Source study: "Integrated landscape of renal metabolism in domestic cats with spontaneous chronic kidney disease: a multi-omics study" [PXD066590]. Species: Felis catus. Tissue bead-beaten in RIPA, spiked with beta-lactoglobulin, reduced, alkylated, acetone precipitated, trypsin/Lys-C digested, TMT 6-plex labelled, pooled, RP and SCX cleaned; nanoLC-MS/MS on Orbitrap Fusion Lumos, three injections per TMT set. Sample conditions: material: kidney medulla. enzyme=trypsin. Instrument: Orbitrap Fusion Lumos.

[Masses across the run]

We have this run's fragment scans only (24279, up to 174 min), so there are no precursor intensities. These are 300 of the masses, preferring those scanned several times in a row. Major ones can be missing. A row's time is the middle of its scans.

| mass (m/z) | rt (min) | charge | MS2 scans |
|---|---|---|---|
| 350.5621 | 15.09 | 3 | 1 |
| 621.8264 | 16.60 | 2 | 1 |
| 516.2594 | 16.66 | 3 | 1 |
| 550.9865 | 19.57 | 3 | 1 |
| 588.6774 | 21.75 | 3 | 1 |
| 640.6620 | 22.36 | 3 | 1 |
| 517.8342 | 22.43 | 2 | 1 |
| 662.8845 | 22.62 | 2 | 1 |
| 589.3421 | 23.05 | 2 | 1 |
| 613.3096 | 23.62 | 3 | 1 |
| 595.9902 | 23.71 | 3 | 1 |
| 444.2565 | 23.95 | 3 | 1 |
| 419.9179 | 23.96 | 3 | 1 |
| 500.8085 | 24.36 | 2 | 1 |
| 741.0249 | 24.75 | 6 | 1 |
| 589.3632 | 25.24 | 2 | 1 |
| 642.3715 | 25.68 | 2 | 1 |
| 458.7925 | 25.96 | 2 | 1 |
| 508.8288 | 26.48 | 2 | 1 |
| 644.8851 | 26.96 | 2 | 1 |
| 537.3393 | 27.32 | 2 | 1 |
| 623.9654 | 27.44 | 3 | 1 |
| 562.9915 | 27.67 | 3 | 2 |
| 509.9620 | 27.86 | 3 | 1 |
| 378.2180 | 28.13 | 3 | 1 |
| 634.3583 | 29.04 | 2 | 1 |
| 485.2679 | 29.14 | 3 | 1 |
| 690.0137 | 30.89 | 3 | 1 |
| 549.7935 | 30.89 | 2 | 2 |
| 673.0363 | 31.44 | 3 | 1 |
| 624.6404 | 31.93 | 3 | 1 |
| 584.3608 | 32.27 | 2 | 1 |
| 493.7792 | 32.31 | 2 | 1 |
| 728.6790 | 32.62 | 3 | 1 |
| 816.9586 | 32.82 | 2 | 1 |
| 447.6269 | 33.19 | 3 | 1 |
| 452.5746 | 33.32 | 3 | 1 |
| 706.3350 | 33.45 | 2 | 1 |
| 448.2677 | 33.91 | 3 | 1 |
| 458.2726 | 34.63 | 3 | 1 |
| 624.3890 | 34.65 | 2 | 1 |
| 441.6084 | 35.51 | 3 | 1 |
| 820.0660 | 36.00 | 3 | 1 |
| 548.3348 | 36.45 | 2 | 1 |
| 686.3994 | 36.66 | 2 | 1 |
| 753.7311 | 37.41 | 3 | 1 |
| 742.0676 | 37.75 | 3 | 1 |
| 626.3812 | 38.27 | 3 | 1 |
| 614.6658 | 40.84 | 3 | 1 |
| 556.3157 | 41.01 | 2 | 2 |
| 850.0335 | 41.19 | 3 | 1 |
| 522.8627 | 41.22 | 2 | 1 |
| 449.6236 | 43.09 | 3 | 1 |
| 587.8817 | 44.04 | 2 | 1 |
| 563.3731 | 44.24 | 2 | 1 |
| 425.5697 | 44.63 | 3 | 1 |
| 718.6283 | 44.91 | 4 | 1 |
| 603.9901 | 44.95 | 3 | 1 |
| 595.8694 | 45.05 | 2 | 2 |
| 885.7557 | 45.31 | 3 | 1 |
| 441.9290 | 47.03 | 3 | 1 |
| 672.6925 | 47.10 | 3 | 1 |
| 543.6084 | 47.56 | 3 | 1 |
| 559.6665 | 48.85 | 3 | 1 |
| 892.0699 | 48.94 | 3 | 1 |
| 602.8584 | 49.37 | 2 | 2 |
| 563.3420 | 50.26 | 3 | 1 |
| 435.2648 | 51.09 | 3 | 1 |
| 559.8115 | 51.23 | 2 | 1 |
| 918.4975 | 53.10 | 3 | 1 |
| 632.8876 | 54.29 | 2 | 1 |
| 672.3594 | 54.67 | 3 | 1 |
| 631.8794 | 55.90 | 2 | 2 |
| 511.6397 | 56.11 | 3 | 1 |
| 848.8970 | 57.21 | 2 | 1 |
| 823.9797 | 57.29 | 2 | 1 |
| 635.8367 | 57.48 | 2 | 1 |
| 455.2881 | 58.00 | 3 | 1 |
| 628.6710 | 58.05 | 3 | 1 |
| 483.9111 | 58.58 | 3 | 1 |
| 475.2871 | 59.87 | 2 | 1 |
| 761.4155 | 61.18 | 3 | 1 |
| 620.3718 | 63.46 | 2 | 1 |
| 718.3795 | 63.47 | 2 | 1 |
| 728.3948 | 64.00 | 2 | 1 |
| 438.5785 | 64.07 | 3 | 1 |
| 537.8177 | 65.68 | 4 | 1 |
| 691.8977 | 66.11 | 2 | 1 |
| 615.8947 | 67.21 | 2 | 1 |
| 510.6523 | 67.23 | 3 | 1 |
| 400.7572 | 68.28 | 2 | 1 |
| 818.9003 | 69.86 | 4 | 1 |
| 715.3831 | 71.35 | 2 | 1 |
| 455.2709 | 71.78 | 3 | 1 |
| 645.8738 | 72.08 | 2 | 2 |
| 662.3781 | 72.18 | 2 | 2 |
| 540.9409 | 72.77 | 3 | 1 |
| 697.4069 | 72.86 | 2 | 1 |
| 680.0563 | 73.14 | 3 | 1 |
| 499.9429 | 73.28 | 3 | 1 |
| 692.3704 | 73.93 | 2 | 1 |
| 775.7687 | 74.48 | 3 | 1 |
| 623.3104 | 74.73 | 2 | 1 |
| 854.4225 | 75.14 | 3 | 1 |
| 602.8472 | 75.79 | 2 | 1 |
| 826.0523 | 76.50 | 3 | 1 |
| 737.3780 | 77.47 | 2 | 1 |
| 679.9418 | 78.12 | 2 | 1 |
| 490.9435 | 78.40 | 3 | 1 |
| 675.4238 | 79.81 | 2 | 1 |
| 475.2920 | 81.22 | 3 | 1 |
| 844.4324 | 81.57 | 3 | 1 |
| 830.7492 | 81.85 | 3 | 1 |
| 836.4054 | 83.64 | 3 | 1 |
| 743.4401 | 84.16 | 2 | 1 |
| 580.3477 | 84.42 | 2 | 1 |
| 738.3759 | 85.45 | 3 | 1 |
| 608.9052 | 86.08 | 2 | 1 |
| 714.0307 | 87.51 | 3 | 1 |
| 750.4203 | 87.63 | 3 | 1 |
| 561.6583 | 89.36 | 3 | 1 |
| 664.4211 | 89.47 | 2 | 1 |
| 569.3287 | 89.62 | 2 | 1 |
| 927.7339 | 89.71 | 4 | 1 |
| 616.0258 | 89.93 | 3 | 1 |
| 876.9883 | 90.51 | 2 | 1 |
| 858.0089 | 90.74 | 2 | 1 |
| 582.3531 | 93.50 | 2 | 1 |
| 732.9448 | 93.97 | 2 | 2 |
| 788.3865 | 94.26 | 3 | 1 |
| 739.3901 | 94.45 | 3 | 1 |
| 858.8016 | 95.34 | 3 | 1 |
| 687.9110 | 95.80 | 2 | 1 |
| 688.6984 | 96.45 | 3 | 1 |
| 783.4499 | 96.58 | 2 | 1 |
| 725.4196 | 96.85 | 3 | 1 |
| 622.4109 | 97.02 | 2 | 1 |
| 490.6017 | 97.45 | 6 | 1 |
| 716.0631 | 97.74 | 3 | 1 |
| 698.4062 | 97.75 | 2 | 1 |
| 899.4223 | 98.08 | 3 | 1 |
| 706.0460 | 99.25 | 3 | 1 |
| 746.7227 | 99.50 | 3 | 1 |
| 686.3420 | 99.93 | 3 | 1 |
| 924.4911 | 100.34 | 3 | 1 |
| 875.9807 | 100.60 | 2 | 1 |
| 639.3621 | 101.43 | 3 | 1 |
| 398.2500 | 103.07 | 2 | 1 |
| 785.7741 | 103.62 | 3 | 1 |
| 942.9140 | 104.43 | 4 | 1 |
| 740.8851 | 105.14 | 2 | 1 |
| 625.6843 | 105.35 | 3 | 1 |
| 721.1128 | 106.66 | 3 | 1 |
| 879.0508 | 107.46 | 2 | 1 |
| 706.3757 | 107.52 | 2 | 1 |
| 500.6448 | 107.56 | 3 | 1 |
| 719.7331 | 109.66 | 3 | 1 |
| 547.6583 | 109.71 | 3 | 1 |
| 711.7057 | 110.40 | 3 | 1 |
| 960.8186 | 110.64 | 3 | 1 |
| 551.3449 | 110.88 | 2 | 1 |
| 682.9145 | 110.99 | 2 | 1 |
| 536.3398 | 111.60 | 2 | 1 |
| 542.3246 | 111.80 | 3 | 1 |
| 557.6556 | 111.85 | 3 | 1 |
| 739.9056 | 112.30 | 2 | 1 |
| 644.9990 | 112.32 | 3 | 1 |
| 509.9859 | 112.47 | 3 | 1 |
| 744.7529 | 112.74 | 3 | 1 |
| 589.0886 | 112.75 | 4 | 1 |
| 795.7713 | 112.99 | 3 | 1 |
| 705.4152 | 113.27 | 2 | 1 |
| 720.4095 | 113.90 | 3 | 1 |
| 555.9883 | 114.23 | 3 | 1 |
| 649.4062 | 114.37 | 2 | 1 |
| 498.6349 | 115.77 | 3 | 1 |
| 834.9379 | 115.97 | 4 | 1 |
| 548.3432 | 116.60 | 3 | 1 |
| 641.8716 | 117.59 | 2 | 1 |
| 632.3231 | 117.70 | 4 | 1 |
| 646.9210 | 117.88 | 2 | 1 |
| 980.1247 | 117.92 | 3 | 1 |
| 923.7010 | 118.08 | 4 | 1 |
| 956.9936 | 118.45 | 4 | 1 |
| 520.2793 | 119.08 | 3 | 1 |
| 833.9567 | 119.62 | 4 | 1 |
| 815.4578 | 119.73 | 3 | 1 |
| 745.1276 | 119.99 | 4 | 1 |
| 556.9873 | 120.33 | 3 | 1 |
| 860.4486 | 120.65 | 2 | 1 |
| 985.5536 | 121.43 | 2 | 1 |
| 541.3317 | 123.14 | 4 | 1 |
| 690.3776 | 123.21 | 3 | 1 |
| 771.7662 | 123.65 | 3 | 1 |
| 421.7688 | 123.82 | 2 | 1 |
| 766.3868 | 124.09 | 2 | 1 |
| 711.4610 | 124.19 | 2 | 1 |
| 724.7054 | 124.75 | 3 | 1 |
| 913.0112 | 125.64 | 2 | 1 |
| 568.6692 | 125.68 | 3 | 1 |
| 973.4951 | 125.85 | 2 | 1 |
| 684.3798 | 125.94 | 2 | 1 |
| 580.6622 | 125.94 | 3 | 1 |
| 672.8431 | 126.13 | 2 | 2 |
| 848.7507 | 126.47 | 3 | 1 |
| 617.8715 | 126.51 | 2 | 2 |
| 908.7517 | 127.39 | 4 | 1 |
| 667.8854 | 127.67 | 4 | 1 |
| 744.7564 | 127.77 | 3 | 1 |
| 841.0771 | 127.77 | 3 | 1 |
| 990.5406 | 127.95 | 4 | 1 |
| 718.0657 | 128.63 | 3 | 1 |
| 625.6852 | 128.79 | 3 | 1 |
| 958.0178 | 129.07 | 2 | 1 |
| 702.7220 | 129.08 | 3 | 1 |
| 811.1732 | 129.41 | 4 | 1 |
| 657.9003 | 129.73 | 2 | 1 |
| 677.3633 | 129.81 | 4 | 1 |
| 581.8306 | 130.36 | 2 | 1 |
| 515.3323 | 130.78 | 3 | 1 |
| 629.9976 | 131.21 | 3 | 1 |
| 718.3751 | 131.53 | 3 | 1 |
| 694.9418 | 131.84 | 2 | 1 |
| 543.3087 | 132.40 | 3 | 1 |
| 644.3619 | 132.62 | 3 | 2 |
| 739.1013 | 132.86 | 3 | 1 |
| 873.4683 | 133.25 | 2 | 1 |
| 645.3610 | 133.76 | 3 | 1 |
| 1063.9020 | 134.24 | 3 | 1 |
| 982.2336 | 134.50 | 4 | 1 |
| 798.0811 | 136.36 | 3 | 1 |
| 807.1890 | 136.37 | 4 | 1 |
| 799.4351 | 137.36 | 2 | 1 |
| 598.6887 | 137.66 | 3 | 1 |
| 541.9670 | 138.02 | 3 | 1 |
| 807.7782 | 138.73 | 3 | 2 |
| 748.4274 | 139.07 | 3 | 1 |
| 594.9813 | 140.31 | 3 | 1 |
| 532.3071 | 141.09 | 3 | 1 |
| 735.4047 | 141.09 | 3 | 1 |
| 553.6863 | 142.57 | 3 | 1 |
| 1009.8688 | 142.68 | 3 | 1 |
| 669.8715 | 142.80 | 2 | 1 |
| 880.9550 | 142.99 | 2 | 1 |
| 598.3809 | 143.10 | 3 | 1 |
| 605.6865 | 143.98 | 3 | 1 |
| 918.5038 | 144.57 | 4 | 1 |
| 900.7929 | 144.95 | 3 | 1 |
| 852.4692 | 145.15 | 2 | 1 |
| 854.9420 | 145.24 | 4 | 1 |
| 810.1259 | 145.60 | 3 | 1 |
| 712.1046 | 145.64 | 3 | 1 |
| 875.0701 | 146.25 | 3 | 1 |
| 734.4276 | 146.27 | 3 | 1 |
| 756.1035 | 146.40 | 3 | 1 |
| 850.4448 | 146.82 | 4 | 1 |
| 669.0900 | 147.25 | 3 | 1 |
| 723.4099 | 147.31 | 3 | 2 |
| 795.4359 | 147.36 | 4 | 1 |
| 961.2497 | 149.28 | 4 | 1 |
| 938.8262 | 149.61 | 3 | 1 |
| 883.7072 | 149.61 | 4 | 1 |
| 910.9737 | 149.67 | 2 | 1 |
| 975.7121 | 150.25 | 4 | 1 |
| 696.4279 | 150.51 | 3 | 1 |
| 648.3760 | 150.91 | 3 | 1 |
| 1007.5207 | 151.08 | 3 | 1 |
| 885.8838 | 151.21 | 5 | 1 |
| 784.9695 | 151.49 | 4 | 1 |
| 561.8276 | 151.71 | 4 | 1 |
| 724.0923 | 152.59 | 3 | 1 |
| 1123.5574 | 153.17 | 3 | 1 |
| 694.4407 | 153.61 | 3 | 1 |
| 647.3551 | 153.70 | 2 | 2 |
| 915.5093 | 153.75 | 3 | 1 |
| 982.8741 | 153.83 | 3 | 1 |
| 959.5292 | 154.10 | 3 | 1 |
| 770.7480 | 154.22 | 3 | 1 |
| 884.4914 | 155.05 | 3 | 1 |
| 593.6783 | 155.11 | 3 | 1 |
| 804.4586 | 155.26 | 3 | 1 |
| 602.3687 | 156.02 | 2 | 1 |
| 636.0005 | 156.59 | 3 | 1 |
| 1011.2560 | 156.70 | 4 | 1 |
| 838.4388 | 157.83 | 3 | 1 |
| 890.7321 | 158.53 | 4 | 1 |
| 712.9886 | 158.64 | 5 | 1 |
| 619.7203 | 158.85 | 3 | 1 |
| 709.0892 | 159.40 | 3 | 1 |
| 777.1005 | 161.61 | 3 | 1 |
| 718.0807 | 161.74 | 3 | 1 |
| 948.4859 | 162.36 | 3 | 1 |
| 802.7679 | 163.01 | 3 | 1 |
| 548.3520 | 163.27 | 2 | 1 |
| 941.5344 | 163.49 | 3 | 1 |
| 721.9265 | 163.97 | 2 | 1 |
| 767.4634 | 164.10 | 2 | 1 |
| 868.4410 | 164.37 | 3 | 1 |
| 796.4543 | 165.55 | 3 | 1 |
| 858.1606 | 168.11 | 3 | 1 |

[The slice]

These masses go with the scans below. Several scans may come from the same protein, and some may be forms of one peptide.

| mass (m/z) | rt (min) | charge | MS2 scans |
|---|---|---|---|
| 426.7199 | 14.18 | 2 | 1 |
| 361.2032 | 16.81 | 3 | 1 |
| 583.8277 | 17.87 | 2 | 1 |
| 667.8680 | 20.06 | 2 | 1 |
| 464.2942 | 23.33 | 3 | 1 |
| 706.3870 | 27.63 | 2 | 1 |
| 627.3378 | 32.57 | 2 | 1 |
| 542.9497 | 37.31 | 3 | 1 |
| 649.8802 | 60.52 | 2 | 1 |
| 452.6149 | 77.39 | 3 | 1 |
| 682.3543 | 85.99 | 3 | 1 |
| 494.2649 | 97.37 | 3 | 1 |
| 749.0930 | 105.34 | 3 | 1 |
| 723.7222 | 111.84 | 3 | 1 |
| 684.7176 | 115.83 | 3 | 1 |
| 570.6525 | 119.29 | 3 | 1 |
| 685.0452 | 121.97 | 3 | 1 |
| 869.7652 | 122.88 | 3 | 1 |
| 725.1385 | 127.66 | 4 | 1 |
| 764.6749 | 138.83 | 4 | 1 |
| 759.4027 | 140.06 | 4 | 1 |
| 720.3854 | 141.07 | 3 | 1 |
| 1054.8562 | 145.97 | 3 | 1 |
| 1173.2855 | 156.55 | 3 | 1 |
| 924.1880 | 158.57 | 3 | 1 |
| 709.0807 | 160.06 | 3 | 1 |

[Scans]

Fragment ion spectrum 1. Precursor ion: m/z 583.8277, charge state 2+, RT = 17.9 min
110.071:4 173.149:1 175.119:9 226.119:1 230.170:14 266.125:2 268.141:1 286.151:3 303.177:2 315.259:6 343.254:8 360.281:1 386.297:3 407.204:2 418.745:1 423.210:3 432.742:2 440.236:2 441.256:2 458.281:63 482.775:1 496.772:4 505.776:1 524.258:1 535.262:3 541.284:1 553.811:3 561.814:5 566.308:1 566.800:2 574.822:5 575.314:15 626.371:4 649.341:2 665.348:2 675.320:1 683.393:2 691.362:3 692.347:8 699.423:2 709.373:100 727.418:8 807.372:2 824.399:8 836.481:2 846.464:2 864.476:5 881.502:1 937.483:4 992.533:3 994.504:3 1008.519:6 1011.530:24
Identified fragments: y1 175.119, y2 303.177, y3 440.236, y4 541.284, y6 709.373, y7 824.399, b1 343.254, b2 458.281, b4 626.371, b5 727.418, b6 864.476, b6^2+ 432.742, b7 992.533, b7^2+ 496.772, y2-17 286.151, y3-17 423.210, y4-17 524.258, y6-18 691.362, y6-17 692.347, y7-17 807.372, b6-18 846.464, a1 315.259, a5 699.423, a6 836.481, precursor-18^2+ 574.822, precursor-17^2+ 575.314, int. HQ 266.125, int. PATH 407.204, int. PATHQ 535.262, immonium H 110.071, tag ion 230.170
Likeliest peptide: [TMT6plex]-IDPATHQR (99%)
Protein: Fatty acid synthase (FASN, A0ABI7YDG3)

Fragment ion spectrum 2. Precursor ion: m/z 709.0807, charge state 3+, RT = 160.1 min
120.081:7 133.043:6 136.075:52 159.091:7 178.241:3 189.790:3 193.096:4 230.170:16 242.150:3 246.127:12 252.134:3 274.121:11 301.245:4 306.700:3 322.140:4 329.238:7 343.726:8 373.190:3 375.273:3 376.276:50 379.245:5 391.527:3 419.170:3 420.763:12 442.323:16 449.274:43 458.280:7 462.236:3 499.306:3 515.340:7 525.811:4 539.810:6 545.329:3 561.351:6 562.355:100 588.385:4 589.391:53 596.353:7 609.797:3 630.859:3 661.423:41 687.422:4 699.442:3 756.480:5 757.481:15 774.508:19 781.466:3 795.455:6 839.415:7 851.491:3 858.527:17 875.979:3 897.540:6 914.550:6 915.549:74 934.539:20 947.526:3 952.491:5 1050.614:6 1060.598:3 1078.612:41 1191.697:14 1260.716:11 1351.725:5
Identified fragments: y1 376.276, y2 562.355, y3 661.423, y4 774.508, y5 934.539, b1 329.238, b2 442.323, b3 589.391, b5 757.481, b6 858.527, b7 915.549, b8 1078.612, b9 1191.697, b10 1351.725, y2-17 545.329, y4-17^2+ 379.245, b7-18 897.540, b8-18 1060.598, a1 301.245, a8 1050.614, int. LC[Carbamidomethyl]-28 246.127, int. LC[Carbamidomethyl] 274.121, int. TGY 322.140, int. C[Carbamidomethyl]LV 373.190, immonium F 120.081, immonium C(cam) 133.043, immonium Y 136.075, immonium W 159.091, tag ion 230.170
Likeliest peptide: [TMT6plex]-VLFPATGYLC[Carbamidomethyl]LVWK[TMT6plex] (99%)
Protein: Fatty acid synthase (FASN, A0ABI7YDG3)

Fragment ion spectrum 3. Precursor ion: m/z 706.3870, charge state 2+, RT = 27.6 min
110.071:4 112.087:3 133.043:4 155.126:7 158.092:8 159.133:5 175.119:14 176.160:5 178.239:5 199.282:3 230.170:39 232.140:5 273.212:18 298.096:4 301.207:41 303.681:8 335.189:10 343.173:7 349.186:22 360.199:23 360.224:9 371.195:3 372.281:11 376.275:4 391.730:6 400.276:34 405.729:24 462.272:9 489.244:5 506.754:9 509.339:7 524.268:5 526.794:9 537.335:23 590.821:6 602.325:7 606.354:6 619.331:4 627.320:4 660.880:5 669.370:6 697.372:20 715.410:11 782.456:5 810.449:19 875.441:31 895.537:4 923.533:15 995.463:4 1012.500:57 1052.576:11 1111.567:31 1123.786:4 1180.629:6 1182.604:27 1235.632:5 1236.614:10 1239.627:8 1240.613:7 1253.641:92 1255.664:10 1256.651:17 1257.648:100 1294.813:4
Identified fragments: y1 175.119, y2 232.140, y3 360.199, y4 489.244, y5 602.325, y6 715.410, y7 875.441, y8 1012.500, y8^2+ 506.754, y9 1111.567, b1 301.207, b2 400.276, b3 537.335, b4 697.372, b5 810.449, b5^2+ 405.729, b6 923.533, b6^2+ 462.272, b7 1052.576, b7^2+ 526.794, b8 1180.629, b8^2+ 590.821, b9^2+ 619.331, y1-17 158.092, y3-17 343.173, a1 273.212, a2 372.281, a3 509.339, a4 669.370, a5 782.456, a6 895.537, int. HC[Carbamidomethyl] 298.096, int. LEQ 371.195, int. HC[Carbamidomethyl]LL 524.268, immonium H 110.071, immonium R-17 112.087, immonium C(cam) 133.043, tag ion 230.170
Likeliest peptide: [TMT6plex]-AVHC[Carbamidomethyl]LLEQGR (99%)
Protein: Fatty acid synthase (FASN, A0ABI7YDG3)

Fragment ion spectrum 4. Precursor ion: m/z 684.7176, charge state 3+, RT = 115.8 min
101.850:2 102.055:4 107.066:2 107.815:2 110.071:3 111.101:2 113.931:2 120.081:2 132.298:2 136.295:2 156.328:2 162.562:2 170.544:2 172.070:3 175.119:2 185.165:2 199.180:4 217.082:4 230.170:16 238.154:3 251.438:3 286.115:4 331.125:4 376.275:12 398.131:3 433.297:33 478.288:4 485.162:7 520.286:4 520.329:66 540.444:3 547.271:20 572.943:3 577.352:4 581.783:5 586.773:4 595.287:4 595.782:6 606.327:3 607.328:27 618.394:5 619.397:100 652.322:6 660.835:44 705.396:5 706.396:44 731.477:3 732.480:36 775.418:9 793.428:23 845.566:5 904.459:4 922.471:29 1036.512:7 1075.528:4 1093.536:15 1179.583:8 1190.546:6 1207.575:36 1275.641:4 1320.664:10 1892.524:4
Identified fragments: y1 376.275, y2 433.297, y3 520.329, y4 619.397, y5 732.480, y6 845.566, b2 478.288, b3 607.328, b4 706.396, b5 793.428, b6 922.471, b7 1036.512, b8 1093.536, b9 1207.575, b10 1320.664, b5-18 775.418, b6-18 904.459, b8-18 1075.528, b9-17 1190.546, a9 1179.583, int. NG 172.070, int. SE 217.082, int. NGN 286.115, int. SEN 331.125, immonium E 102.055, immonium F 120.081, tag ion 230.170
Likeliest peptide: [TMT6plex]-TFEVSENGNLIVSGK[TMT6plex] (99%)
Protein: Fatty acid synthase (FASN, A0ABI7YDG3)

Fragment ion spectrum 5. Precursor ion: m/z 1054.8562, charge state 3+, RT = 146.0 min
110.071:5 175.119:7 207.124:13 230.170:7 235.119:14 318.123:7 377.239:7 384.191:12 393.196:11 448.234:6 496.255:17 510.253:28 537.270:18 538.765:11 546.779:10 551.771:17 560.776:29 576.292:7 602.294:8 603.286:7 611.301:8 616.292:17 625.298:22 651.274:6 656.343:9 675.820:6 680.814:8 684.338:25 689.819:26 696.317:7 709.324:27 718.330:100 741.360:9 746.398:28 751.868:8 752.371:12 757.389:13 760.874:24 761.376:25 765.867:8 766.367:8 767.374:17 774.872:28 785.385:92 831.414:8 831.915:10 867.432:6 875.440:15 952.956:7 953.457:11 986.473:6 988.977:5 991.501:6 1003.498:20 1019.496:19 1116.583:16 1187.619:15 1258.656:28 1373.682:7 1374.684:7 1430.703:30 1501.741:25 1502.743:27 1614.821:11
Identified fragments: y1 175.119, y3 448.234, y4 576.292, y6 746.398, y7 875.440, y8 1003.498, y9 1116.583, y10 1187.619, y11 1258.656, y12 1373.682, y13 1430.703, y14 1501.741, y15 1614.821, b1 377.239, b2 537.270, b3 684.338, b4 785.385, b6 1019.496, b6^2+ 510.253, b7^2+ 560.776, b8^2+ 625.298, b9^2+ 689.819, b10^2+ 718.330, b11^2+ 774.872, b12^2+ 831.414, b15^2+ 952.956, y2-17 318.123, y8-17 986.473, b4-18 767.374, b7-18^2+ 551.771, b8-18^2+ 616.292, b9-18^2+ 680.814, b10-18^2+ 709.324, b11-18^2+ 765.867, a3 656.343, a4 757.389, a6 991.501, int. PH-28 207.124, int. PH 235.119, int. PHTEEG 651.274, immonium H 110.071, tag ion 230.170, b11-18^2+ 13C 766.367, b12^2+ 13C 831.915, b15^2+ 13C 953.457, y12 13C 1374.684, y14 13C 1502.743
Likeliest peptide: [TMT6plex]-FC[Carbamidomethyl]FTPHTEEGLLAGDAALQEGLQLC[Carbamidomethyl]R (99%)
Protein: Fatty acid synthase (FASN, A0ABI7YDG3)

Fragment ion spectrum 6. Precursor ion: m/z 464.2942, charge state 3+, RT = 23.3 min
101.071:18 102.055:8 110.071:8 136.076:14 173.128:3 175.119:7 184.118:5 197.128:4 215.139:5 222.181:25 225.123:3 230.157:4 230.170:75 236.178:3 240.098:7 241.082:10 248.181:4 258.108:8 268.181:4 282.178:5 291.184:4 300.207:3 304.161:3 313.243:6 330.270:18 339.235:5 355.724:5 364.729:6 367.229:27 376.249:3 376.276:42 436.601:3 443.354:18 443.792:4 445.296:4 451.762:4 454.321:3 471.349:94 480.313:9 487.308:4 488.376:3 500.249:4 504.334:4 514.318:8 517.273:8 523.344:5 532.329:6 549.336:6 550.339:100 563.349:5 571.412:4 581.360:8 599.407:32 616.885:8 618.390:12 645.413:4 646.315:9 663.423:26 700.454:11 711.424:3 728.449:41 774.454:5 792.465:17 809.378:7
Identified fragments: y1 376.276, y3 550.339, y4 663.423, y5 792.465, b2 471.349, b2^2+ 236.178, b3 599.407, b3^2+ 300.207, b4 728.449, b4^2+ 364.729, y2-18 445.296, y3-18 532.329, y4-18 645.413, y5-18 774.454, y6-18^2+ 451.762, b2-17 454.321, b4-17 711.424, b4-18^2+ 355.724, a1 330.270, a2 443.354, a3 571.412, a4 700.454, int. QE-18 240.098, int. QE 258.108, immonium Q 101.071, immonium E 102.055, tag ion 230.170
Likeliest peptide: K[TMT6plex]LQELSSK[TMT6plex] (40%); or [TMT6plex]-KLQELSSK[TMT6plex] (35%); or something else (25%)
Positional isomers that this scan does not fully resolve.
Protein: Fatty acid synthase (FASN, A0ABI7YDG3), if the peptide is right

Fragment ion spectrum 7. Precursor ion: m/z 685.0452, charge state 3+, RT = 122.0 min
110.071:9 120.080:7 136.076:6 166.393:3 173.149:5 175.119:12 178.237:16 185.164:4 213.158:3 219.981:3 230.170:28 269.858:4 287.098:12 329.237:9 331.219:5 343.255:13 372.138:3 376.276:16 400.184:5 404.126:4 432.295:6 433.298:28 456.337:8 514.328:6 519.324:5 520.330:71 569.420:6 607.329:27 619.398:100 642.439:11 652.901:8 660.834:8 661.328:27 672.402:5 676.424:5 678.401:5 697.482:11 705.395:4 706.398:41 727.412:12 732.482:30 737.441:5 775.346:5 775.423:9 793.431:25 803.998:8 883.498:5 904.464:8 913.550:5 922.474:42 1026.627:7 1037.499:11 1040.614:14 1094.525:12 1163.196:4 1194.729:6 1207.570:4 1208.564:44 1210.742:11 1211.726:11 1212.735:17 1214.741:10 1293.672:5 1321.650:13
Against scan 4, this peptide measures about 0.98 Da heavier. Recurring here: that scan's b4, b5, b6, y1, y2, y3, y4 and y5. Moved by the same mass: that scan's b7 to 1037.499, b8 to 1094.525, b9 to 1208.564, b10 to 1321.650.
Identified fragments: y1 376.276, y2 433.298, y3 520.330, y4 619.398, y5 732.482, b1 331.219, b3 607.329, b4 706.398, b5 793.431, b6 922.474, b7 1037.499, b8 1094.525, b9 1208.564, b10 1321.650, b5-18 775.423, b6-18 904.464, a4 678.401, int. IV-28 185.164, int. IV 213.158, int. N[Deamidated]GN 287.098, int. N[Deamidated]GNL 400.184, immonium F 120.080, tag ion 230.170
Likeliest peptide: [TMT6plex]-TFEVSEN[Deamidated]GNLIVSGK[TMT6plex] (99%)
Protein: Fatty acid synthase (FASN, A0ABI7YDG3)

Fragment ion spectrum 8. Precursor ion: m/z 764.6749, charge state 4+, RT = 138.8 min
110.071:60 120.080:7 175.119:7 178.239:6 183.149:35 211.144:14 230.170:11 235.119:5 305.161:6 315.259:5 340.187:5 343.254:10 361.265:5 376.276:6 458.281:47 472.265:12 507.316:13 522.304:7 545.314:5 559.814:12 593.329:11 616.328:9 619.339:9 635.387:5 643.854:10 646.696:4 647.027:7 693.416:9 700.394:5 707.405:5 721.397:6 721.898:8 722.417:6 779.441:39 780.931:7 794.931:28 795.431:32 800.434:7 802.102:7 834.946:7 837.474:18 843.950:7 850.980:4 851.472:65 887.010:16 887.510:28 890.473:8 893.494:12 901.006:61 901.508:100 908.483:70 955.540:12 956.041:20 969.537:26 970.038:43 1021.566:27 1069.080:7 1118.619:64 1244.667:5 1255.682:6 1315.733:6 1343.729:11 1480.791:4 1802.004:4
Identified fragments: y1 175.119, y4 522.304, y5 635.387, y6 722.417, y7 779.441, y8 908.483, y9 1021.566, y10 1118.619, y10^2+ 559.814, y11 1255.682, b1 343.254, b2 458.281, b3 545.314, b9^2+ 616.328, b11^2+ 721.397, b12^2+ 794.931, b13^2+ 851.472, b14^2+ 901.006, b15^2+ 969.537, b15^3+ 646.696, y2-17 305.161, y8-18 890.473, y11-18^2+ 619.339, a1 315.259, int. PL-28 183.149, int. PL 211.144, int. HP 235.119, int. PIE 340.187, immonium H 110.071, immonium F 120.080, tag ion 230.170, b15^3+ 13C 647.027, b11^2+ 13C 721.898, b12^2+ 13C 795.431, b14^2+ 13C 901.508, b15^2+ 13C 970.038
Likeliest peptide: [TMT6plex]-LN[Deamidated]SVQSSERPLFLVHPIEGSITVFR (99%)
Protein: Fatty acid synthase (FASN, A0ABI7YDG3)

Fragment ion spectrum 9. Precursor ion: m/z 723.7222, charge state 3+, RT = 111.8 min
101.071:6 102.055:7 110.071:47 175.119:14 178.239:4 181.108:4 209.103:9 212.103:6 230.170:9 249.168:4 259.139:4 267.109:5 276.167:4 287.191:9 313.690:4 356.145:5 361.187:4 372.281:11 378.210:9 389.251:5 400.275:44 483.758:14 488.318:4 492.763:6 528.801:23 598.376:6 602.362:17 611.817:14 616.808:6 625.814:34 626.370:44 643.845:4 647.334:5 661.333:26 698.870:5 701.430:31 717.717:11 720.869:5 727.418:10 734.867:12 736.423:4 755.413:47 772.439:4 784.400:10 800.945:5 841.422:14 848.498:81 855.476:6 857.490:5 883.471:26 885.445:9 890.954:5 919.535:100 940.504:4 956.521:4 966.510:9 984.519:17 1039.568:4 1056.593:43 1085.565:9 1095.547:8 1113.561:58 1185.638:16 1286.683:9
Identified fragments: y1 175.119, y2 276.167, y3 389.251, y4 488.318, y5 602.362, y6 701.430, y7 848.498, y8 919.535, y9 1056.593, y9^2+ 528.801, y10 1185.638, y11 1286.683, y11^2+ 643.845, y15^2+ 885.445, b1 287.191, b2 400.275, b4 626.370, b5 755.413, b6 883.471, b7 984.519, b8 1113.561, b9^2+ 625.814, b10^2+ 661.333, b11^2+ 734.867, b12^2+ 784.400, b13^2+ 841.422, b14^2+ 890.954, y2-17 259.139, y9-17 1039.568, y12-18^2+ 698.870, b7-18 966.510, b8-18 1095.547, b9-18^2+ 616.808, a2 372.281, a4 598.376, a5 727.418, a6 855.476, a7 956.521, a8 1085.565, precursor-18^3+ 717.717, int. HA-28 181.108, int. HA 209.103, int. EH 267.109, int. PEE 356.145, int. FVN 361.187, immonium Q 101.071, immonium E 102.055, immonium H 110.071, tag ion 230.170
Likeliest peptide: [TMT6plex]-GLPEEQTEHAFVNVLTR (99%)
Protein: Fatty acid synthase (FASN, A0ABI7YDG3)

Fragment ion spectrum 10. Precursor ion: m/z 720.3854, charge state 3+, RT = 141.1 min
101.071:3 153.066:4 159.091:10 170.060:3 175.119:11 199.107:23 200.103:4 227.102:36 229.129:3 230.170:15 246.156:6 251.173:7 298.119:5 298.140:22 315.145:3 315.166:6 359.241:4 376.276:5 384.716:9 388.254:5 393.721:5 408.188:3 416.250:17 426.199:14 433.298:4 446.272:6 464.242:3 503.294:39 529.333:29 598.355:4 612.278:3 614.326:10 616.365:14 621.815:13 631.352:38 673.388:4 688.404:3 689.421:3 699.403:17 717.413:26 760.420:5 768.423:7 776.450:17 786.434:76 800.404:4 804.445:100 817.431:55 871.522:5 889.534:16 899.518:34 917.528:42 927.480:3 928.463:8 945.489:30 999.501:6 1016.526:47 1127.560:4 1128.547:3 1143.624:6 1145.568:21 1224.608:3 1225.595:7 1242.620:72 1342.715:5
Identified fragments: y1 175.119, y2 246.156, y3 359.241, y4 446.272, y5 503.294, y6 631.352, y7 817.431, y8 945.489, y9 1016.526, y10 1145.568, y11 1242.620, y11^2+ 621.815, b1 416.250, b2 529.333, b3 616.365, b4 717.413, b5 804.445, b6 917.528, b8 1143.624, b10 1342.715, y2-17 229.129, y6-17 614.326, y7-17 800.404, y8-18 927.480, y8-17 928.463, y8-18^2+ 464.242, y9-17 999.501, y10-18 1127.560, y10-17 1128.547, y11-18 1224.608, y11-17 1225.595, b3-18 598.355, b4-18 699.403, b5-18 786.434, b6-18 899.518, a1 388.254, a4 689.421, a5 776.450, a6 889.534, int. PE-28 199.107, int. AQ 200.103, int. PE 227.102, int. PEA 298.140, int. QW 315.145, int. PEAQ 426.199, int. PEAQW 612.278, immonium Q 101.071, immonium W 159.091, tag ion 230.170
Likeliest peptide: [TMT6plex]-WLSTSIPEAQWQGSLAR (99%)
Protein: Fatty acid synthase (FASN, A0ABI7YDG3)

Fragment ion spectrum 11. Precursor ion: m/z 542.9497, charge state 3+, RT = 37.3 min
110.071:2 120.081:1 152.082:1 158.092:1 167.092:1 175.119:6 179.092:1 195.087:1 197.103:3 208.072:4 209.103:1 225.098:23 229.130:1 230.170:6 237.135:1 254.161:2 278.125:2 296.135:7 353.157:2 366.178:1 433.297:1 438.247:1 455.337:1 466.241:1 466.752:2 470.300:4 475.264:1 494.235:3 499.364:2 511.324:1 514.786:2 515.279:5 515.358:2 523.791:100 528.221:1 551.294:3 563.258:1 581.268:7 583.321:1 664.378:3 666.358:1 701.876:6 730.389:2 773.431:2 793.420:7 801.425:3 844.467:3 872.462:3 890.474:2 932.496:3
Identified fragments: y1 175.119, y5 551.294, y6 664.378, y7 793.420, y8^2+ 475.264, y9^2+ 523.791, y12^2+ 666.358, y13^2+ 701.876, b2 225.098, b3 296.135, b4 353.157, b5 466.241, b6 581.268, y1-17 158.092, y2-17 229.130, y8-17 932.496, y8-17^2+ 466.752, y9-18^2+ 514.786, y9-17^2+ 515.279, b3-18 278.125, b6-18 563.258, a2 197.103, a5 438.247, int. HA 209.103, int. PR 254.161, int. PRELS 583.321, int. PRELSF 730.389, immonium H 110.071, immonium F 120.081
Likeliest peptide: SHAGLDPRELSFAAR (99%)
Protein: Fatty acid synthase (FASN, A0ABI7YDG3)

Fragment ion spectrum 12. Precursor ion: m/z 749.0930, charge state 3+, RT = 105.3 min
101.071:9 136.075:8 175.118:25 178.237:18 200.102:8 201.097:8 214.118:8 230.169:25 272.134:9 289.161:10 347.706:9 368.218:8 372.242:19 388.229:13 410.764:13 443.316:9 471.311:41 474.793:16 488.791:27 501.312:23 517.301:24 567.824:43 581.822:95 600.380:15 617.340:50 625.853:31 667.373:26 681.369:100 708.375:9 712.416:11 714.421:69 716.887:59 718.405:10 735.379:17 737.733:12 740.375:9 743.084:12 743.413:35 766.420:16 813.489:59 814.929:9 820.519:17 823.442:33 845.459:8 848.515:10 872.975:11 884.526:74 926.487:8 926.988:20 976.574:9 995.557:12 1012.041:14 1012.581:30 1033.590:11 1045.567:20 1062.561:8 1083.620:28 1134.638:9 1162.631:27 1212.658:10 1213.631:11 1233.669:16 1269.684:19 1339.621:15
Identified fragments: y1 175.118, y2 289.161, y3 388.229, y4 501.312, y5 600.380, y6 714.421, y7 813.489, y8 884.526, y9 1012.581, y10 1083.620, y11 1212.658, y12 1269.684, b4^2+ 368.218, b5 848.515, b6 976.574, b6^2+ 488.791, b7 1033.590, b7^2+ 517.301, b8 1162.631, b8^2+ 581.822, b9 1233.669, b9^2+ 617.340, b10^2+ 681.369, b11^2+ 716.887, b12^2+ 766.420, b13^2+ 823.442, b14^2+ 872.975, y2-17 272.134, y9-17 995.557, b4-17 718.405, b11-17^2+ 708.375, b13-17^2+ 814.929, a5 820.519, a8 1134.638, precursor-18^3+ 743.084, precursor-17^3+ 743.413, int. AQ 200.102, int. VN 214.118, immonium Q 101.071, immonium Y 136.075, tag ion 230.169
Likeliest peptide: [TMT6plex]-RVYSLQGEAQAVNVLVNR (99%)
Protein: Fatty acid synthase (FASN, A0ABI7YDG3)

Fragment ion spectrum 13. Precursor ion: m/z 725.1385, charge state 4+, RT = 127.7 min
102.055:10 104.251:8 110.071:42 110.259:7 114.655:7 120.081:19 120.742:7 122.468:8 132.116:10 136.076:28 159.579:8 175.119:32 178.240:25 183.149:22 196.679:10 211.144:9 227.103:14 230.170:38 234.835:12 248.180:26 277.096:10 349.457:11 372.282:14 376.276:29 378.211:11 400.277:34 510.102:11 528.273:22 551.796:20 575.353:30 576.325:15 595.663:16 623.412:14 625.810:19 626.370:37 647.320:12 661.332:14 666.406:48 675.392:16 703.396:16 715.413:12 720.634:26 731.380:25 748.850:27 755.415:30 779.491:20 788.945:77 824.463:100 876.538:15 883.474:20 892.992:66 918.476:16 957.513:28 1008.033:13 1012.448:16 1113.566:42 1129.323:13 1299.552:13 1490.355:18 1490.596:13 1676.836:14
Against scan 9, this peptide measures about 728.38 Da heavier. Shared peaks include that scan's b2, b4, b5, b6, b8, b9^2+, b10^2+ and y1. Shifted by that mass, divided by the ion's charge: scan 9's y9^2+ to 892.992 (y16^2+ here), y11^2+ to 1008.033 (y18^2+ here).
Identified fragments: y1 175.119, y5 575.353, y13^2+ 715.413, y14^2+ 788.945, y15^2+ 824.463, y16^2+ 892.992, y16^3+ 595.663, y17^2+ 957.513, y18^2+ 1008.033, b2 400.277, b4 626.370, b5 755.415, b6 883.474, b8 1113.566, b9^2+ 625.810, b10^2+ 661.332, a2 372.282, precursor-18^4+ 720.634, int. LP-28 183.149, int. LP 211.144, int. PE 227.103, immonium E 102.055, immonium H 110.071, immonium F 120.081, tag ion 230.170
Likeliest peptide: [TMT6plex]-GLPEEQTEHAFVNVLTRGDLSSIR (90%)
Protein: Fatty acid synthase (FASN, A0ABI7YDG3)

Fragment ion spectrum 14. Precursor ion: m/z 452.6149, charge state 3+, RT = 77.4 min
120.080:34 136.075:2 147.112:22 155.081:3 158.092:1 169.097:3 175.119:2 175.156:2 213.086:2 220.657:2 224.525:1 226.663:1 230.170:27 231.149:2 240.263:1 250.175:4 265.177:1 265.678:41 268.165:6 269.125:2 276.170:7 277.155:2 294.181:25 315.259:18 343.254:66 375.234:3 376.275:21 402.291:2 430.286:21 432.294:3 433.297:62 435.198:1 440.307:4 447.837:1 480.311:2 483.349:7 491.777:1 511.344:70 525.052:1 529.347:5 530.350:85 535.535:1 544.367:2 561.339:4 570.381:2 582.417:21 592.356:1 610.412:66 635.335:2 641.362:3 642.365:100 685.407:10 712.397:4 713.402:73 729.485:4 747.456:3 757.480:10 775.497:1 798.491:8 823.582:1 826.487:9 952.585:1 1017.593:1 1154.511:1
Identified fragments: y1 376.275, y2 433.297, y3 530.350, y3^2+ 265.678, b1 343.254, b2 430.286, b4 642.365, b5 713.402, b6 826.487, a1 315.259, a2 402.291, a5 685.407, a6 798.491, int. PG 155.081, int. PD 213.086, int. IPG 268.165, tag ion 230.170
Likeliest peptide: [TMT6plex]-LSPDAIPGK[TMT6plex] (99%)
Protein: Fatty acid synthase (FASN, A0ABI7YDG3)

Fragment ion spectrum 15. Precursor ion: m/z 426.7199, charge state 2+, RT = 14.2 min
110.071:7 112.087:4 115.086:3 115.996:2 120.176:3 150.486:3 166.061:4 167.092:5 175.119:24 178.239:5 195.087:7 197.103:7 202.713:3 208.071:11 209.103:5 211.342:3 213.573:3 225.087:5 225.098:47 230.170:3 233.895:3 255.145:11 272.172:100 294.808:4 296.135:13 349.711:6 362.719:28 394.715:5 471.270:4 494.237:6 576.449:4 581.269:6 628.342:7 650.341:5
Relative to scan 11, this peptide measures about 774.40 Da lighter. Shared peaks include scan 11's b2, b3, b6 and y1.
Identified fragments: y1 175.119, y2 272.172, y6 628.342, b2 225.098, b3 296.135, b6 581.269, y2-17 255.145, a2 197.103, int. HA 209.103, immonium H 110.071, immonium R-17 112.087
Likeliest peptide: SHAGLDPR (95%)
Protein: Fatty acid synthase (FASN, A0ABI7YDG3)

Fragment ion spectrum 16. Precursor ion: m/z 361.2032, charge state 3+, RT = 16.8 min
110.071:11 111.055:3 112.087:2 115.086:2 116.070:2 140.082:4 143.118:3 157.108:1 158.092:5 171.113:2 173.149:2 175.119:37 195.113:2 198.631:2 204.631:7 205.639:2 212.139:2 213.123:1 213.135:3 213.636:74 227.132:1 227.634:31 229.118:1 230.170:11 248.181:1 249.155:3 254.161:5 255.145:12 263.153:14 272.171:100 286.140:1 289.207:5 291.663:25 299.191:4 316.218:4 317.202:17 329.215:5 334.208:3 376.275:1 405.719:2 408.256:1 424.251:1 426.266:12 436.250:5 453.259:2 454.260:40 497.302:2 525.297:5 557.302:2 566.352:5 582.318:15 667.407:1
Compared with scan 15, this peptide measures about 229.16 Da heavier. Shared peaks include that scan's y1 and y2. Shifted by that mass: scan 15's b2 to 454.260, b3 to 525.297.
Identified fragments: y1 175.119, y2 272.171, y5 557.302, b1 317.202, b2 454.260, b2^2+ 227.634, b3 525.297, b3^2+ 263.153, b4 582.318, b4^2+ 291.663, b6^2+ 405.719, y1-18 157.108, y1-17 158.092, y2-18 254.161, y2-17 255.145, b2-18 436.250, a1 289.207, a2 426.266, a3 497.302, int. GL-28 143.118, int. GL 171.113, int. LD 229.118, int. GLD 286.140, immonium H 110.071, immonium R-17 112.087, tag ion 230.170
Likeliest peptide: [TMT6plex]-SHAGLDPR (99%)
Protein: Fatty acid synthase (FASN, A0ABI7YDG3)

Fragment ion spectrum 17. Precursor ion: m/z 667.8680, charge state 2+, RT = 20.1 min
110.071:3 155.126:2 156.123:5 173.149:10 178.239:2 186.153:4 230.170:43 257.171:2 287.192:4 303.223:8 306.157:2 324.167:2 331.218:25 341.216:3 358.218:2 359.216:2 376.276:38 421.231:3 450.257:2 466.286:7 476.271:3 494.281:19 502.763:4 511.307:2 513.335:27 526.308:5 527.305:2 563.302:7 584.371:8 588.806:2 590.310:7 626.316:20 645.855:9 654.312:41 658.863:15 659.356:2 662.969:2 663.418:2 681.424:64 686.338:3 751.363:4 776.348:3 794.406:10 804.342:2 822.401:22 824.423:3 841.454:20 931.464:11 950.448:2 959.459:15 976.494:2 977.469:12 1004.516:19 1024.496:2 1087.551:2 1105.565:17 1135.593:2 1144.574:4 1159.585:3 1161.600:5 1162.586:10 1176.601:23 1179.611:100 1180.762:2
Identified fragments: y1 376.276, y2 513.335, y3 584.371, y4 681.424, y4^2+ 341.216, y5 841.454, y5^2+ 421.231, y6 1004.516, y6^2+ 502.763, b1 331.218, b2 494.281, b3 654.312, b4 751.363, b5 822.401, b6 959.459, y4-18 663.418, y5-17 824.423, b2-18 476.271, a1 303.223, a2 466.286, a3 626.316, a5 794.406, a6 931.464, precursor-18^2+ 658.863, precursor-17^2+ 659.356, int. PAH 306.157, immonium H 110.071, tag ion 230.170
Likeliest peptide: [TMT6plex]-TYC[Carbamidomethyl]PAHK[TMT6plex] (99%)
Protein: Fatty acid synthase (FASN, A0ABI7YDG3)

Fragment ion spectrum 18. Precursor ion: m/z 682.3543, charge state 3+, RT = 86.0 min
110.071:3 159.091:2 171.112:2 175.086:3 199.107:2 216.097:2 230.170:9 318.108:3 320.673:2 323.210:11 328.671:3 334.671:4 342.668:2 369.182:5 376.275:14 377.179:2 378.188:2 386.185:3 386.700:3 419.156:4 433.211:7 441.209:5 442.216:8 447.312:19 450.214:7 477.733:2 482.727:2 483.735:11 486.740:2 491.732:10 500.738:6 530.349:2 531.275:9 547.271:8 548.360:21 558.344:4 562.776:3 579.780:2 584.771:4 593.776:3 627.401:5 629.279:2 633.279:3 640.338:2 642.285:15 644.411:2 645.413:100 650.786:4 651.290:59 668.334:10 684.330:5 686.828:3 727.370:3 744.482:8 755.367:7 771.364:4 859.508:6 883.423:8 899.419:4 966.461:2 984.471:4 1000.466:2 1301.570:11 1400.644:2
Identified fragments: y1 376.275, y2 447.312, y3 548.360, y4 645.413, y4^2+ 323.210, y5 744.482, y6 859.508, b2 531.275, b3 668.334, b3^2+ 334.671, b4 755.367, b4^2+ 378.188, b5 883.423, b5^2+ 442.216, b6 984.471, b7^2+ 593.776, b8 1301.570, b8^2+ 651.290, b9 1400.644, y3-18 530.349, y4-18 627.401, b4-18^2+ 369.182, b5-18^2+ 433.211, b6-18 966.461, b6-18^2+ 483.735, b7-18^2+ 584.771, b8-18^2+ 642.285, a3 640.338, a4 727.370, int. PT-28 171.112, int. PT 199.107, int. SQ 216.097, int. W[Oxidation]D 318.108, int. TW[Oxidation]D 419.156, immonium H 110.071, immonium W 159.091, tag ion 230.170
Likeliest peptide: [TMT6plex]-WDHSQTW[Oxidation]DVPTAK[TMT6plex] (35%); or [TMT6plex]-W[Oxidation]DHSQTWDVPTAK[TMT6plex] (20%); or [TMT6plex]-WDH[Oxidation]SQTWDVPTAK[TMT6plex] (15%); or something else (30%)
Positional isomers that this scan does not fully resolve.
Protein: Fatty acid synthase (FASN, A0ABI7YDG3), if the peptide is right

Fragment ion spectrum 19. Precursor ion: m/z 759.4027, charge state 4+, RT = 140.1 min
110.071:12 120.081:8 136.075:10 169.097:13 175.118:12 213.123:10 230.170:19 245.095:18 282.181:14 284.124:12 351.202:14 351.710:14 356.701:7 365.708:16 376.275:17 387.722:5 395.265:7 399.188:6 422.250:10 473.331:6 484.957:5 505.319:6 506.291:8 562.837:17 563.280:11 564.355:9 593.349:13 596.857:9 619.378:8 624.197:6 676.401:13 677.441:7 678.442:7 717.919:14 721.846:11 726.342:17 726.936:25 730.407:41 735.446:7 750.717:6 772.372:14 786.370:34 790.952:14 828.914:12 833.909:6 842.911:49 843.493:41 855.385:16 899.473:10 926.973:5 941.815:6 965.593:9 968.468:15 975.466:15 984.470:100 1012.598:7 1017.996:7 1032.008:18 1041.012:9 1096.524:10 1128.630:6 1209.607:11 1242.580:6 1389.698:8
Identified fragments: y1 175.118, y5 563.280, y6 726.342, y7 855.385, y8 968.468, y9 1096.524, y10 1209.607, b3 593.349, b4 730.407, b4^2+ 365.708, b5 843.493, b5^2+ 422.250, b7^2+ 506.291, b8^2+ 562.837, b9^2+ 619.378, b10^2+ 676.401, b12^2+ 790.952, y12-64 1389.698, b4-18^2+ 356.701, b11-18^2+ 717.919, int. IPA 282.181, int. IPAL 395.265, immonium H 110.071, immonium Y 136.075, tag ion 230.170
Likeliest peptide: [TMT6plex]-LYSHIPALLNTQPM[Oxidation]LQLEYTATDR selected as M+1 (95%)
Protein: Fatty acid synthase (FASN, A0ABI7YDG3)

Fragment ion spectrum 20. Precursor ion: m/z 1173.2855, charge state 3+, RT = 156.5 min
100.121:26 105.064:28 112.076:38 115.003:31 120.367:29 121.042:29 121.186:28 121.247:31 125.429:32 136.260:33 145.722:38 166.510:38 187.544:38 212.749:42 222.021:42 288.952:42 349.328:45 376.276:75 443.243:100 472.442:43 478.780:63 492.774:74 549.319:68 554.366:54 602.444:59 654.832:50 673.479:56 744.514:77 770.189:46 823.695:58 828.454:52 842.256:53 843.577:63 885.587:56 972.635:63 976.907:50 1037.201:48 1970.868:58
Identified fragments: y1 376.276, y3 602.444, y4 673.479, y5 744.514, y6 843.577, y7 972.635, b5 828.454, b6^2+ 443.243, b7^2+ 492.774, b8^2+ 549.319
Likeliest peptide: [TMT6plex]-NVTFHGVLLDSLM[Oxidation]DEGGNSWQEVAALLK[TMT6plex] (90%)
Protein: Fatty acid synthase (FASN, A0ABI7YDG3)

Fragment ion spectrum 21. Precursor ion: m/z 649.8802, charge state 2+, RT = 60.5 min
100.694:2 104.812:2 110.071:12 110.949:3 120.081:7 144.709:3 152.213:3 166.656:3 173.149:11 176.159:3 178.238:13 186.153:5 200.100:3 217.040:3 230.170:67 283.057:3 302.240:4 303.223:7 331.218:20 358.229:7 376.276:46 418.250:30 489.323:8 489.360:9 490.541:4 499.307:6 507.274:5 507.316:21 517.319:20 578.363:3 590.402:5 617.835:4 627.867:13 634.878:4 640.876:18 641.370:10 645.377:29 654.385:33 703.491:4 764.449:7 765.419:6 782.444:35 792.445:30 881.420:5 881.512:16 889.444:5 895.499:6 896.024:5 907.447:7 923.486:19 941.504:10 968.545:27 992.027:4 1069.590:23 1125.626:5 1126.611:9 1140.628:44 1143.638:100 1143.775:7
Identified fragments: y1 376.276, y2 507.316, y3 654.385, y4 782.444, y5 881.512, y6 968.545, b1 331.218, b2 418.250, b3 517.319, b4 645.377, b5 792.445, b6 923.486, y4-17 765.419, b3-18 499.307, a1 303.223, a3 489.323, a5 764.449, precursor-18^2+ 640.876, precursor-17^2+ 641.370, immonium F 120.081, tag ion 230.170
Likeliest peptide: [TMT6plex]-TSVQFMK[TMT6plex] (99%)
Protein: Fatty acid synthase (FASN, A0ABI7YDG3)

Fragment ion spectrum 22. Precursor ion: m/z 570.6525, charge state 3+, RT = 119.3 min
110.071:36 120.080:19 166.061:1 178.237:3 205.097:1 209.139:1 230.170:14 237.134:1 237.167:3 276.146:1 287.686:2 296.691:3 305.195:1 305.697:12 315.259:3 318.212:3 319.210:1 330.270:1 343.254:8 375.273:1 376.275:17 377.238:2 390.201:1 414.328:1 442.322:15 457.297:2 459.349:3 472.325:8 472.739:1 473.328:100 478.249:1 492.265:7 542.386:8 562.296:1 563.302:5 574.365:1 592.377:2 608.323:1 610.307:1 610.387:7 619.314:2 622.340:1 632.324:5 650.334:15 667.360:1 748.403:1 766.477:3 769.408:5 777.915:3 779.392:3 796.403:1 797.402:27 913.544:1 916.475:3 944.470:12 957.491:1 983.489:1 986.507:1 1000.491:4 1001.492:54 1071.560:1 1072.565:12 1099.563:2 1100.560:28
Identified fragments: y1 376.275, y2 473.328, y2^2+ 237.167, y3 610.387, y3^2+ 305.697, y5 766.477, y6 913.544, y10^2+ 667.360, b1 377.238, b2 492.265, b3 563.302, b4 650.334, b5 797.402, b6 944.470, b7 1001.492, b8 1100.560, b9^2+ 619.314, y3-18 592.377, b4-18 632.324, b5-18 779.392, b7-18 983.489, b9-18^2+ 610.307, a4 622.340, a5 769.408, a6 916.475, a8 1072.565, int. FG 205.097, int. VH-28 209.139, int. VH 237.134, immonium H 110.071, immonium F 120.080, tag ion 230.170
Likeliest peptide: [TMT6plex]-FDASFFGVHPK[TMT6plex] (99%)
Protein: Fatty acid synthase (FASN, A0ABI7YDG3)

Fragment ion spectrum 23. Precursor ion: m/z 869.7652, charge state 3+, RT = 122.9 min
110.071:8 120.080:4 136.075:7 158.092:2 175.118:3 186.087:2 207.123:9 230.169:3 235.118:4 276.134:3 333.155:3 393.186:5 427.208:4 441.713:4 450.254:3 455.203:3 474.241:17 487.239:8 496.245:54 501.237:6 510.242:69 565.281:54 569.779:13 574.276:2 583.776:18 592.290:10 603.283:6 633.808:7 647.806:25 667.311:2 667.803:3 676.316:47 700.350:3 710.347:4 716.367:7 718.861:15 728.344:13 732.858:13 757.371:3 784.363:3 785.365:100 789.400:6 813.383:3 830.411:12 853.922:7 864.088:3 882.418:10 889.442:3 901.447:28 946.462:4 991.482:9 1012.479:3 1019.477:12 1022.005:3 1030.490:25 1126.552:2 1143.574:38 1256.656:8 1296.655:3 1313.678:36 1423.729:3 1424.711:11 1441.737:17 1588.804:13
Identified fragments: y1 175.118, y5 474.241, y6 603.283, y7 716.367, y8 830.411, y9 901.447, y10 1030.490, y11 1143.574, y12 1256.656, y13 1313.678, y14 1441.737, y15 1588.804, y19^2+ 1022.005, b2 450.254, b3 565.281, b4 728.344, b5 785.365, b6 882.418, b7 1019.477, b7^2+ 510.242, b8^2+ 583.776, b9^2+ 647.806, b10^2+ 676.316, b11^2+ 732.858, b12^2+ 789.400, b13^2+ 853.922, b14^2+ 889.442, b15^2+ 946.462, y1-17 158.092, y8-17 813.383, y10-18 1012.479, y11-17 1126.552, y13-17 1296.655, y14-18 1423.729, y14-17 1424.711, b7-18^2+ 501.237, b10-18^2+ 667.311, b10-17^2+ 667.803, a4 700.350, a5 757.371, a7 991.482, precursor-17^3+ 864.088, int. QG 186.087, int. PH-28 207.123, int. PH 235.118, int. FQ 276.134, int. FQG 333.155, int. YGPH 455.203, immonium H 110.071, immonium F 120.080, immonium Y 136.075, tag ion 230.169
Likeliest peptide: [TMT6plex]-GYDYGPHFQGILEANLEGNAGR (99%)
Protein: Fatty acid synthase (FASN, A0ABI7YDG3)

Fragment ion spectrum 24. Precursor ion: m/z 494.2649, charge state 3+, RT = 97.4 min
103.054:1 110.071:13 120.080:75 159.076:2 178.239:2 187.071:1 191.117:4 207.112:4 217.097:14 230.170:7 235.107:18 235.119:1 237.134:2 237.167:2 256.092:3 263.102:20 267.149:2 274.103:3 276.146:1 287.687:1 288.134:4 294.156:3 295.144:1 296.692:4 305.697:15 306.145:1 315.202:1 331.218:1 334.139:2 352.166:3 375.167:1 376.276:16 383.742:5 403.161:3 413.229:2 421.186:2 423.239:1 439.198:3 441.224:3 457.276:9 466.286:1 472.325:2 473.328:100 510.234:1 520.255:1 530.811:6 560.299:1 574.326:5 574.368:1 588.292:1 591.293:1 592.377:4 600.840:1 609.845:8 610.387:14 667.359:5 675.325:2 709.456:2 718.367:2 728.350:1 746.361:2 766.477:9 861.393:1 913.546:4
Compared with scan 22, this peptide measures about 229.16 Da lighter. Shared peaks include that scan's y1, y2, y2^2+, y3, y3^2+, y5, y6 and y10^2+. Shifted by that mass: that scan's b2 to 263.102, b3 to 334.139.
Identified fragments: y1 376.276, y2 473.328, y2^2+ 237.167, y3 610.387, y3^2+ 305.697, y4 709.456, y5 766.477, y5^2+ 383.742, y6 913.546, y6^2+ 457.276, y7^2+ 530.811, y8^2+ 574.326, y9^2+ 609.845, y10^2+ 667.359, b2 263.102, b3 334.139, y3-18 592.377, y9-18^2+ 600.840, b4-18 403.161, a2 235.107, a3 306.145, int. AS 159.076, int. DA 187.071, int. HP 235.119, int. VH 237.134, int. DAS-18 256.092, int. FF-28 267.149, int. DAS 274.103, int. GVH 294.156, int. FF 295.144, int. FFG 352.166, int. SFFG 439.198, int. FGVH 441.224, immonium H 110.071, immonium F 120.080, tag ion 230.170
Likeliest peptide: FDASFFGVHPK[TMT6plex] (99%)
Protein: Fatty acid synthase (FASN, A0ABI7YDG3)

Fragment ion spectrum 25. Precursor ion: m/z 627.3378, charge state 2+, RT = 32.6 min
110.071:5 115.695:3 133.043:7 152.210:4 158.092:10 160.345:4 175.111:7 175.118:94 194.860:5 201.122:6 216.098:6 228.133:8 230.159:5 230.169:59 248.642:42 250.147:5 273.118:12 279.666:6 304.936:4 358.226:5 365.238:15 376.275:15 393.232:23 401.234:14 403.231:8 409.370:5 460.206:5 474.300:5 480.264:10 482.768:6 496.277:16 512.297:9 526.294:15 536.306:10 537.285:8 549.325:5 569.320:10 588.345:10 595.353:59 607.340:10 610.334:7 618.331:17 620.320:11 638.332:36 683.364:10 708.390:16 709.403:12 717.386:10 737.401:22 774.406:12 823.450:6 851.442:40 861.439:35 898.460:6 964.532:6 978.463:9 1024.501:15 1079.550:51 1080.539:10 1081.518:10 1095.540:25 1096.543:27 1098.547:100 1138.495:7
Identified fragments: y1 175.118, y3 403.231, y6 717.386, y7 774.406, y8 861.439, b1 393.232, b2 480.264, b3 537.285, b4 638.332, b5 737.401, b6 851.442, b7 964.532, b8 1079.550, y1-17 158.092, y2-17 273.118, b4-18 620.320, a1 365.238, a4 610.334, a5 709.403, a6 823.450, precursor-18^2+ 618.331, tag ion 230.169
Likeliest peptide: [TMT6plex]-YSGTVNLDR (99%)
Protein: Fatty acid synthase (FASN, A0ABI7YDG3)

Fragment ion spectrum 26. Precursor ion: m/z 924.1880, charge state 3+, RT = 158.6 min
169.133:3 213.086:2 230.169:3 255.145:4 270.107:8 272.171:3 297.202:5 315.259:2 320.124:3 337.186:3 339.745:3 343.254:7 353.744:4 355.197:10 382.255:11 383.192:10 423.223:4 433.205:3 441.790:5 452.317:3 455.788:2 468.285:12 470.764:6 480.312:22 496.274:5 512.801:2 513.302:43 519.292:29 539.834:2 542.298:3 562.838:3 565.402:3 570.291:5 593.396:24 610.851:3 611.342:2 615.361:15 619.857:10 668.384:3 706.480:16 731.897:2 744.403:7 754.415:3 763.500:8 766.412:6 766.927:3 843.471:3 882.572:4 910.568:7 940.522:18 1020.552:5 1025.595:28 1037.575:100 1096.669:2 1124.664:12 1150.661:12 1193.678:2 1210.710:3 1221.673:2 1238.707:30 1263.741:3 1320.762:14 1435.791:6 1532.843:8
Identified fragments: y2 272.171, y5 615.361, y6 744.403, y7 843.471, y8 940.522, y8^2+ 470.764, y9 1037.575, y9^2+ 519.292, y10 1150.661, y11 1263.741, y12 1320.762, y13 1435.791, y14 1532.843, y14^2+ 766.927, b1 343.254, b2 480.312, b3 593.396, b3^2+ 297.202, b4 706.480, b4^2+ 353.744, b5 763.500, b5^2+ 382.255, b6 910.568, b6^2+ 455.788, b7 1025.595, b7^2+ 513.302, b8 1124.664, b8^2+ 562.838, b9 1238.707, b9^2+ 619.857, b10^2+ 668.384, b12^2+ 754.415, y2-17 255.145, y9-17 1020.552, b9-17 1221.673, b9-18^2+ 610.851, b9-17^2+ 611.342, a1 315.259, a2 452.317, a3 565.402, a6 882.572, a8 1096.669, a9 1210.710, int. PN[Deamidated] 213.086, int. PN[Deamidated]G 270.107, int. GFD 320.124, int. PN[Deamidated]GL 383.192, int. PPVE 423.223, int. LGFD 433.205, int. PN[Deamidated]GLL 496.274, int. PPVEF 570.291, tag ion 230.169
Likeliest peptide: [TMT6plex]-LHLLGFDVNPN[Deamidated]GLLPPVEFPVPR (99%)
Protein: Fatty acid synthase (FASN, A0ABI7YDG3)

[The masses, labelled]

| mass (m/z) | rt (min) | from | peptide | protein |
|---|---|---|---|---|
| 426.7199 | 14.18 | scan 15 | SHAGLDPR | FASN |
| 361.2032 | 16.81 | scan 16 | [TMT6plex]-SHAGLDPR | FASN |
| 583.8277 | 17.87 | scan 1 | [TMT6plex]-IDPATHQR | FASN |
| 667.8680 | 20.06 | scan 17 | [TMT6plex]-TYC[Carbamidomethyl]PAHK[TMT6plex] | FASN |
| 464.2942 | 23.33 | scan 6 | K[TMT6plex]LQELSSK[TMT6plex] (only a guess) | FASN, if the peptide is right |
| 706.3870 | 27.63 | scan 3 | [TMT6plex]-AVHC[Carbamidomethyl]LLEQGR | FASN |
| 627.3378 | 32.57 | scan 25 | [TMT6plex]-YSGTVNLDR | FASN |
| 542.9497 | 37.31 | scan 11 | SHAGLDPRELSFAAR | FASN |
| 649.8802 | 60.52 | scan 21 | [TMT6plex]-TSVQFMK[TMT6plex] | FASN |
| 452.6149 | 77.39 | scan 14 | [TMT6plex]-LSPDAIPGK[TMT6plex] | FASN |
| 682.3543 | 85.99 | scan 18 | [TMT6plex]-WDHSQTW[Oxidation]DVPTAK[TMT6plex] (only a guess) | FASN, if the peptide is right |
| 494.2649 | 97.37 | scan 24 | FDASFFGVHPK[TMT6plex] | FASN |
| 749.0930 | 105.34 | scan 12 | [TMT6plex]-RVYSLQGEAQAVNVLVNR | FASN |
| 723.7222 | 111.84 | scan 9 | [TMT6plex]-GLPEEQTEHAFVNVLTR | FASN |
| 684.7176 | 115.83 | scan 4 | [TMT6plex]-TFEVSENGNLIVSGK[TMT6plex] | FASN |
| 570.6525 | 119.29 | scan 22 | [TMT6plex]-FDASFFGVHPK[TMT6plex] | FASN |
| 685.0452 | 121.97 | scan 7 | [TMT6plex]-TFEVSEN[Deamidated]GNLIVSGK[TMT6plex] | FASN |
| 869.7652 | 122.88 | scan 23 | [TMT6plex]-GYDYGPHFQGILEANLEGNAGR | FASN |
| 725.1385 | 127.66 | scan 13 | [TMT6plex]-GLPEEQTEHAFVNVLTRGDLSSIR | FASN |
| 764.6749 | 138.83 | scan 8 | [TMT6plex]-LN[Deamidated]SVQSSERPLFLVHPIEGSITVFR | FASN |
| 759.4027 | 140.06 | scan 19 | [TMT6plex]-LYSHIPALLNTQPM[Oxidation]LQLEYTATDR selected as M+1 | FASN |
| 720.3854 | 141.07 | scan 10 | [TMT6plex]-WLSTSIPEAQWQGSLAR | FASN |
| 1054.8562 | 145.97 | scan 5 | [TMT6plex]-FC[Carbamidomethyl]FTPHTEEGLLAGDAALQEGLQLC[Carbamidomethyl]R | FASN |
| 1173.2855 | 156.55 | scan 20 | [TMT6plex]-NVTFHGVLLDSLM[Oxidation]DEGGNSWQEVAALLK[TMT6plex] | FASN |
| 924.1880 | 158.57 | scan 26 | [TMT6plex]-LHLLGFDVNPN[Deamidated]GLLPPVEFPVPR | FASN |
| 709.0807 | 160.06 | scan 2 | [TMT6plex]-VLFPATGYLC[Carbamidomethyl]LVWK[TMT6plex] | FASN |

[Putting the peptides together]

- Scans 1, 2, 3, 4, 5, 7, 8, 9, 10, 11, 12, 13, 14, 15, 16, 17, 19, 20, 21, 22, 23, 24, 25 and 26: 21 peptides of Fatty acid synthase (FASN, A0ABI7YDG3). These scans cover residues 213-223, 349-355, 586-595, 865-881, 956-978, 1038-1051, 1097-1111, 1153-1174, 1212-1237, 1272-1297, 1407-1430, 1677-1700, 1738-1746, 1943-1970, 2034-2040, 2151-2159, 2390-2414 and 2564-2578 of its 2668 residues. Scans 6 and 18 may belong here too.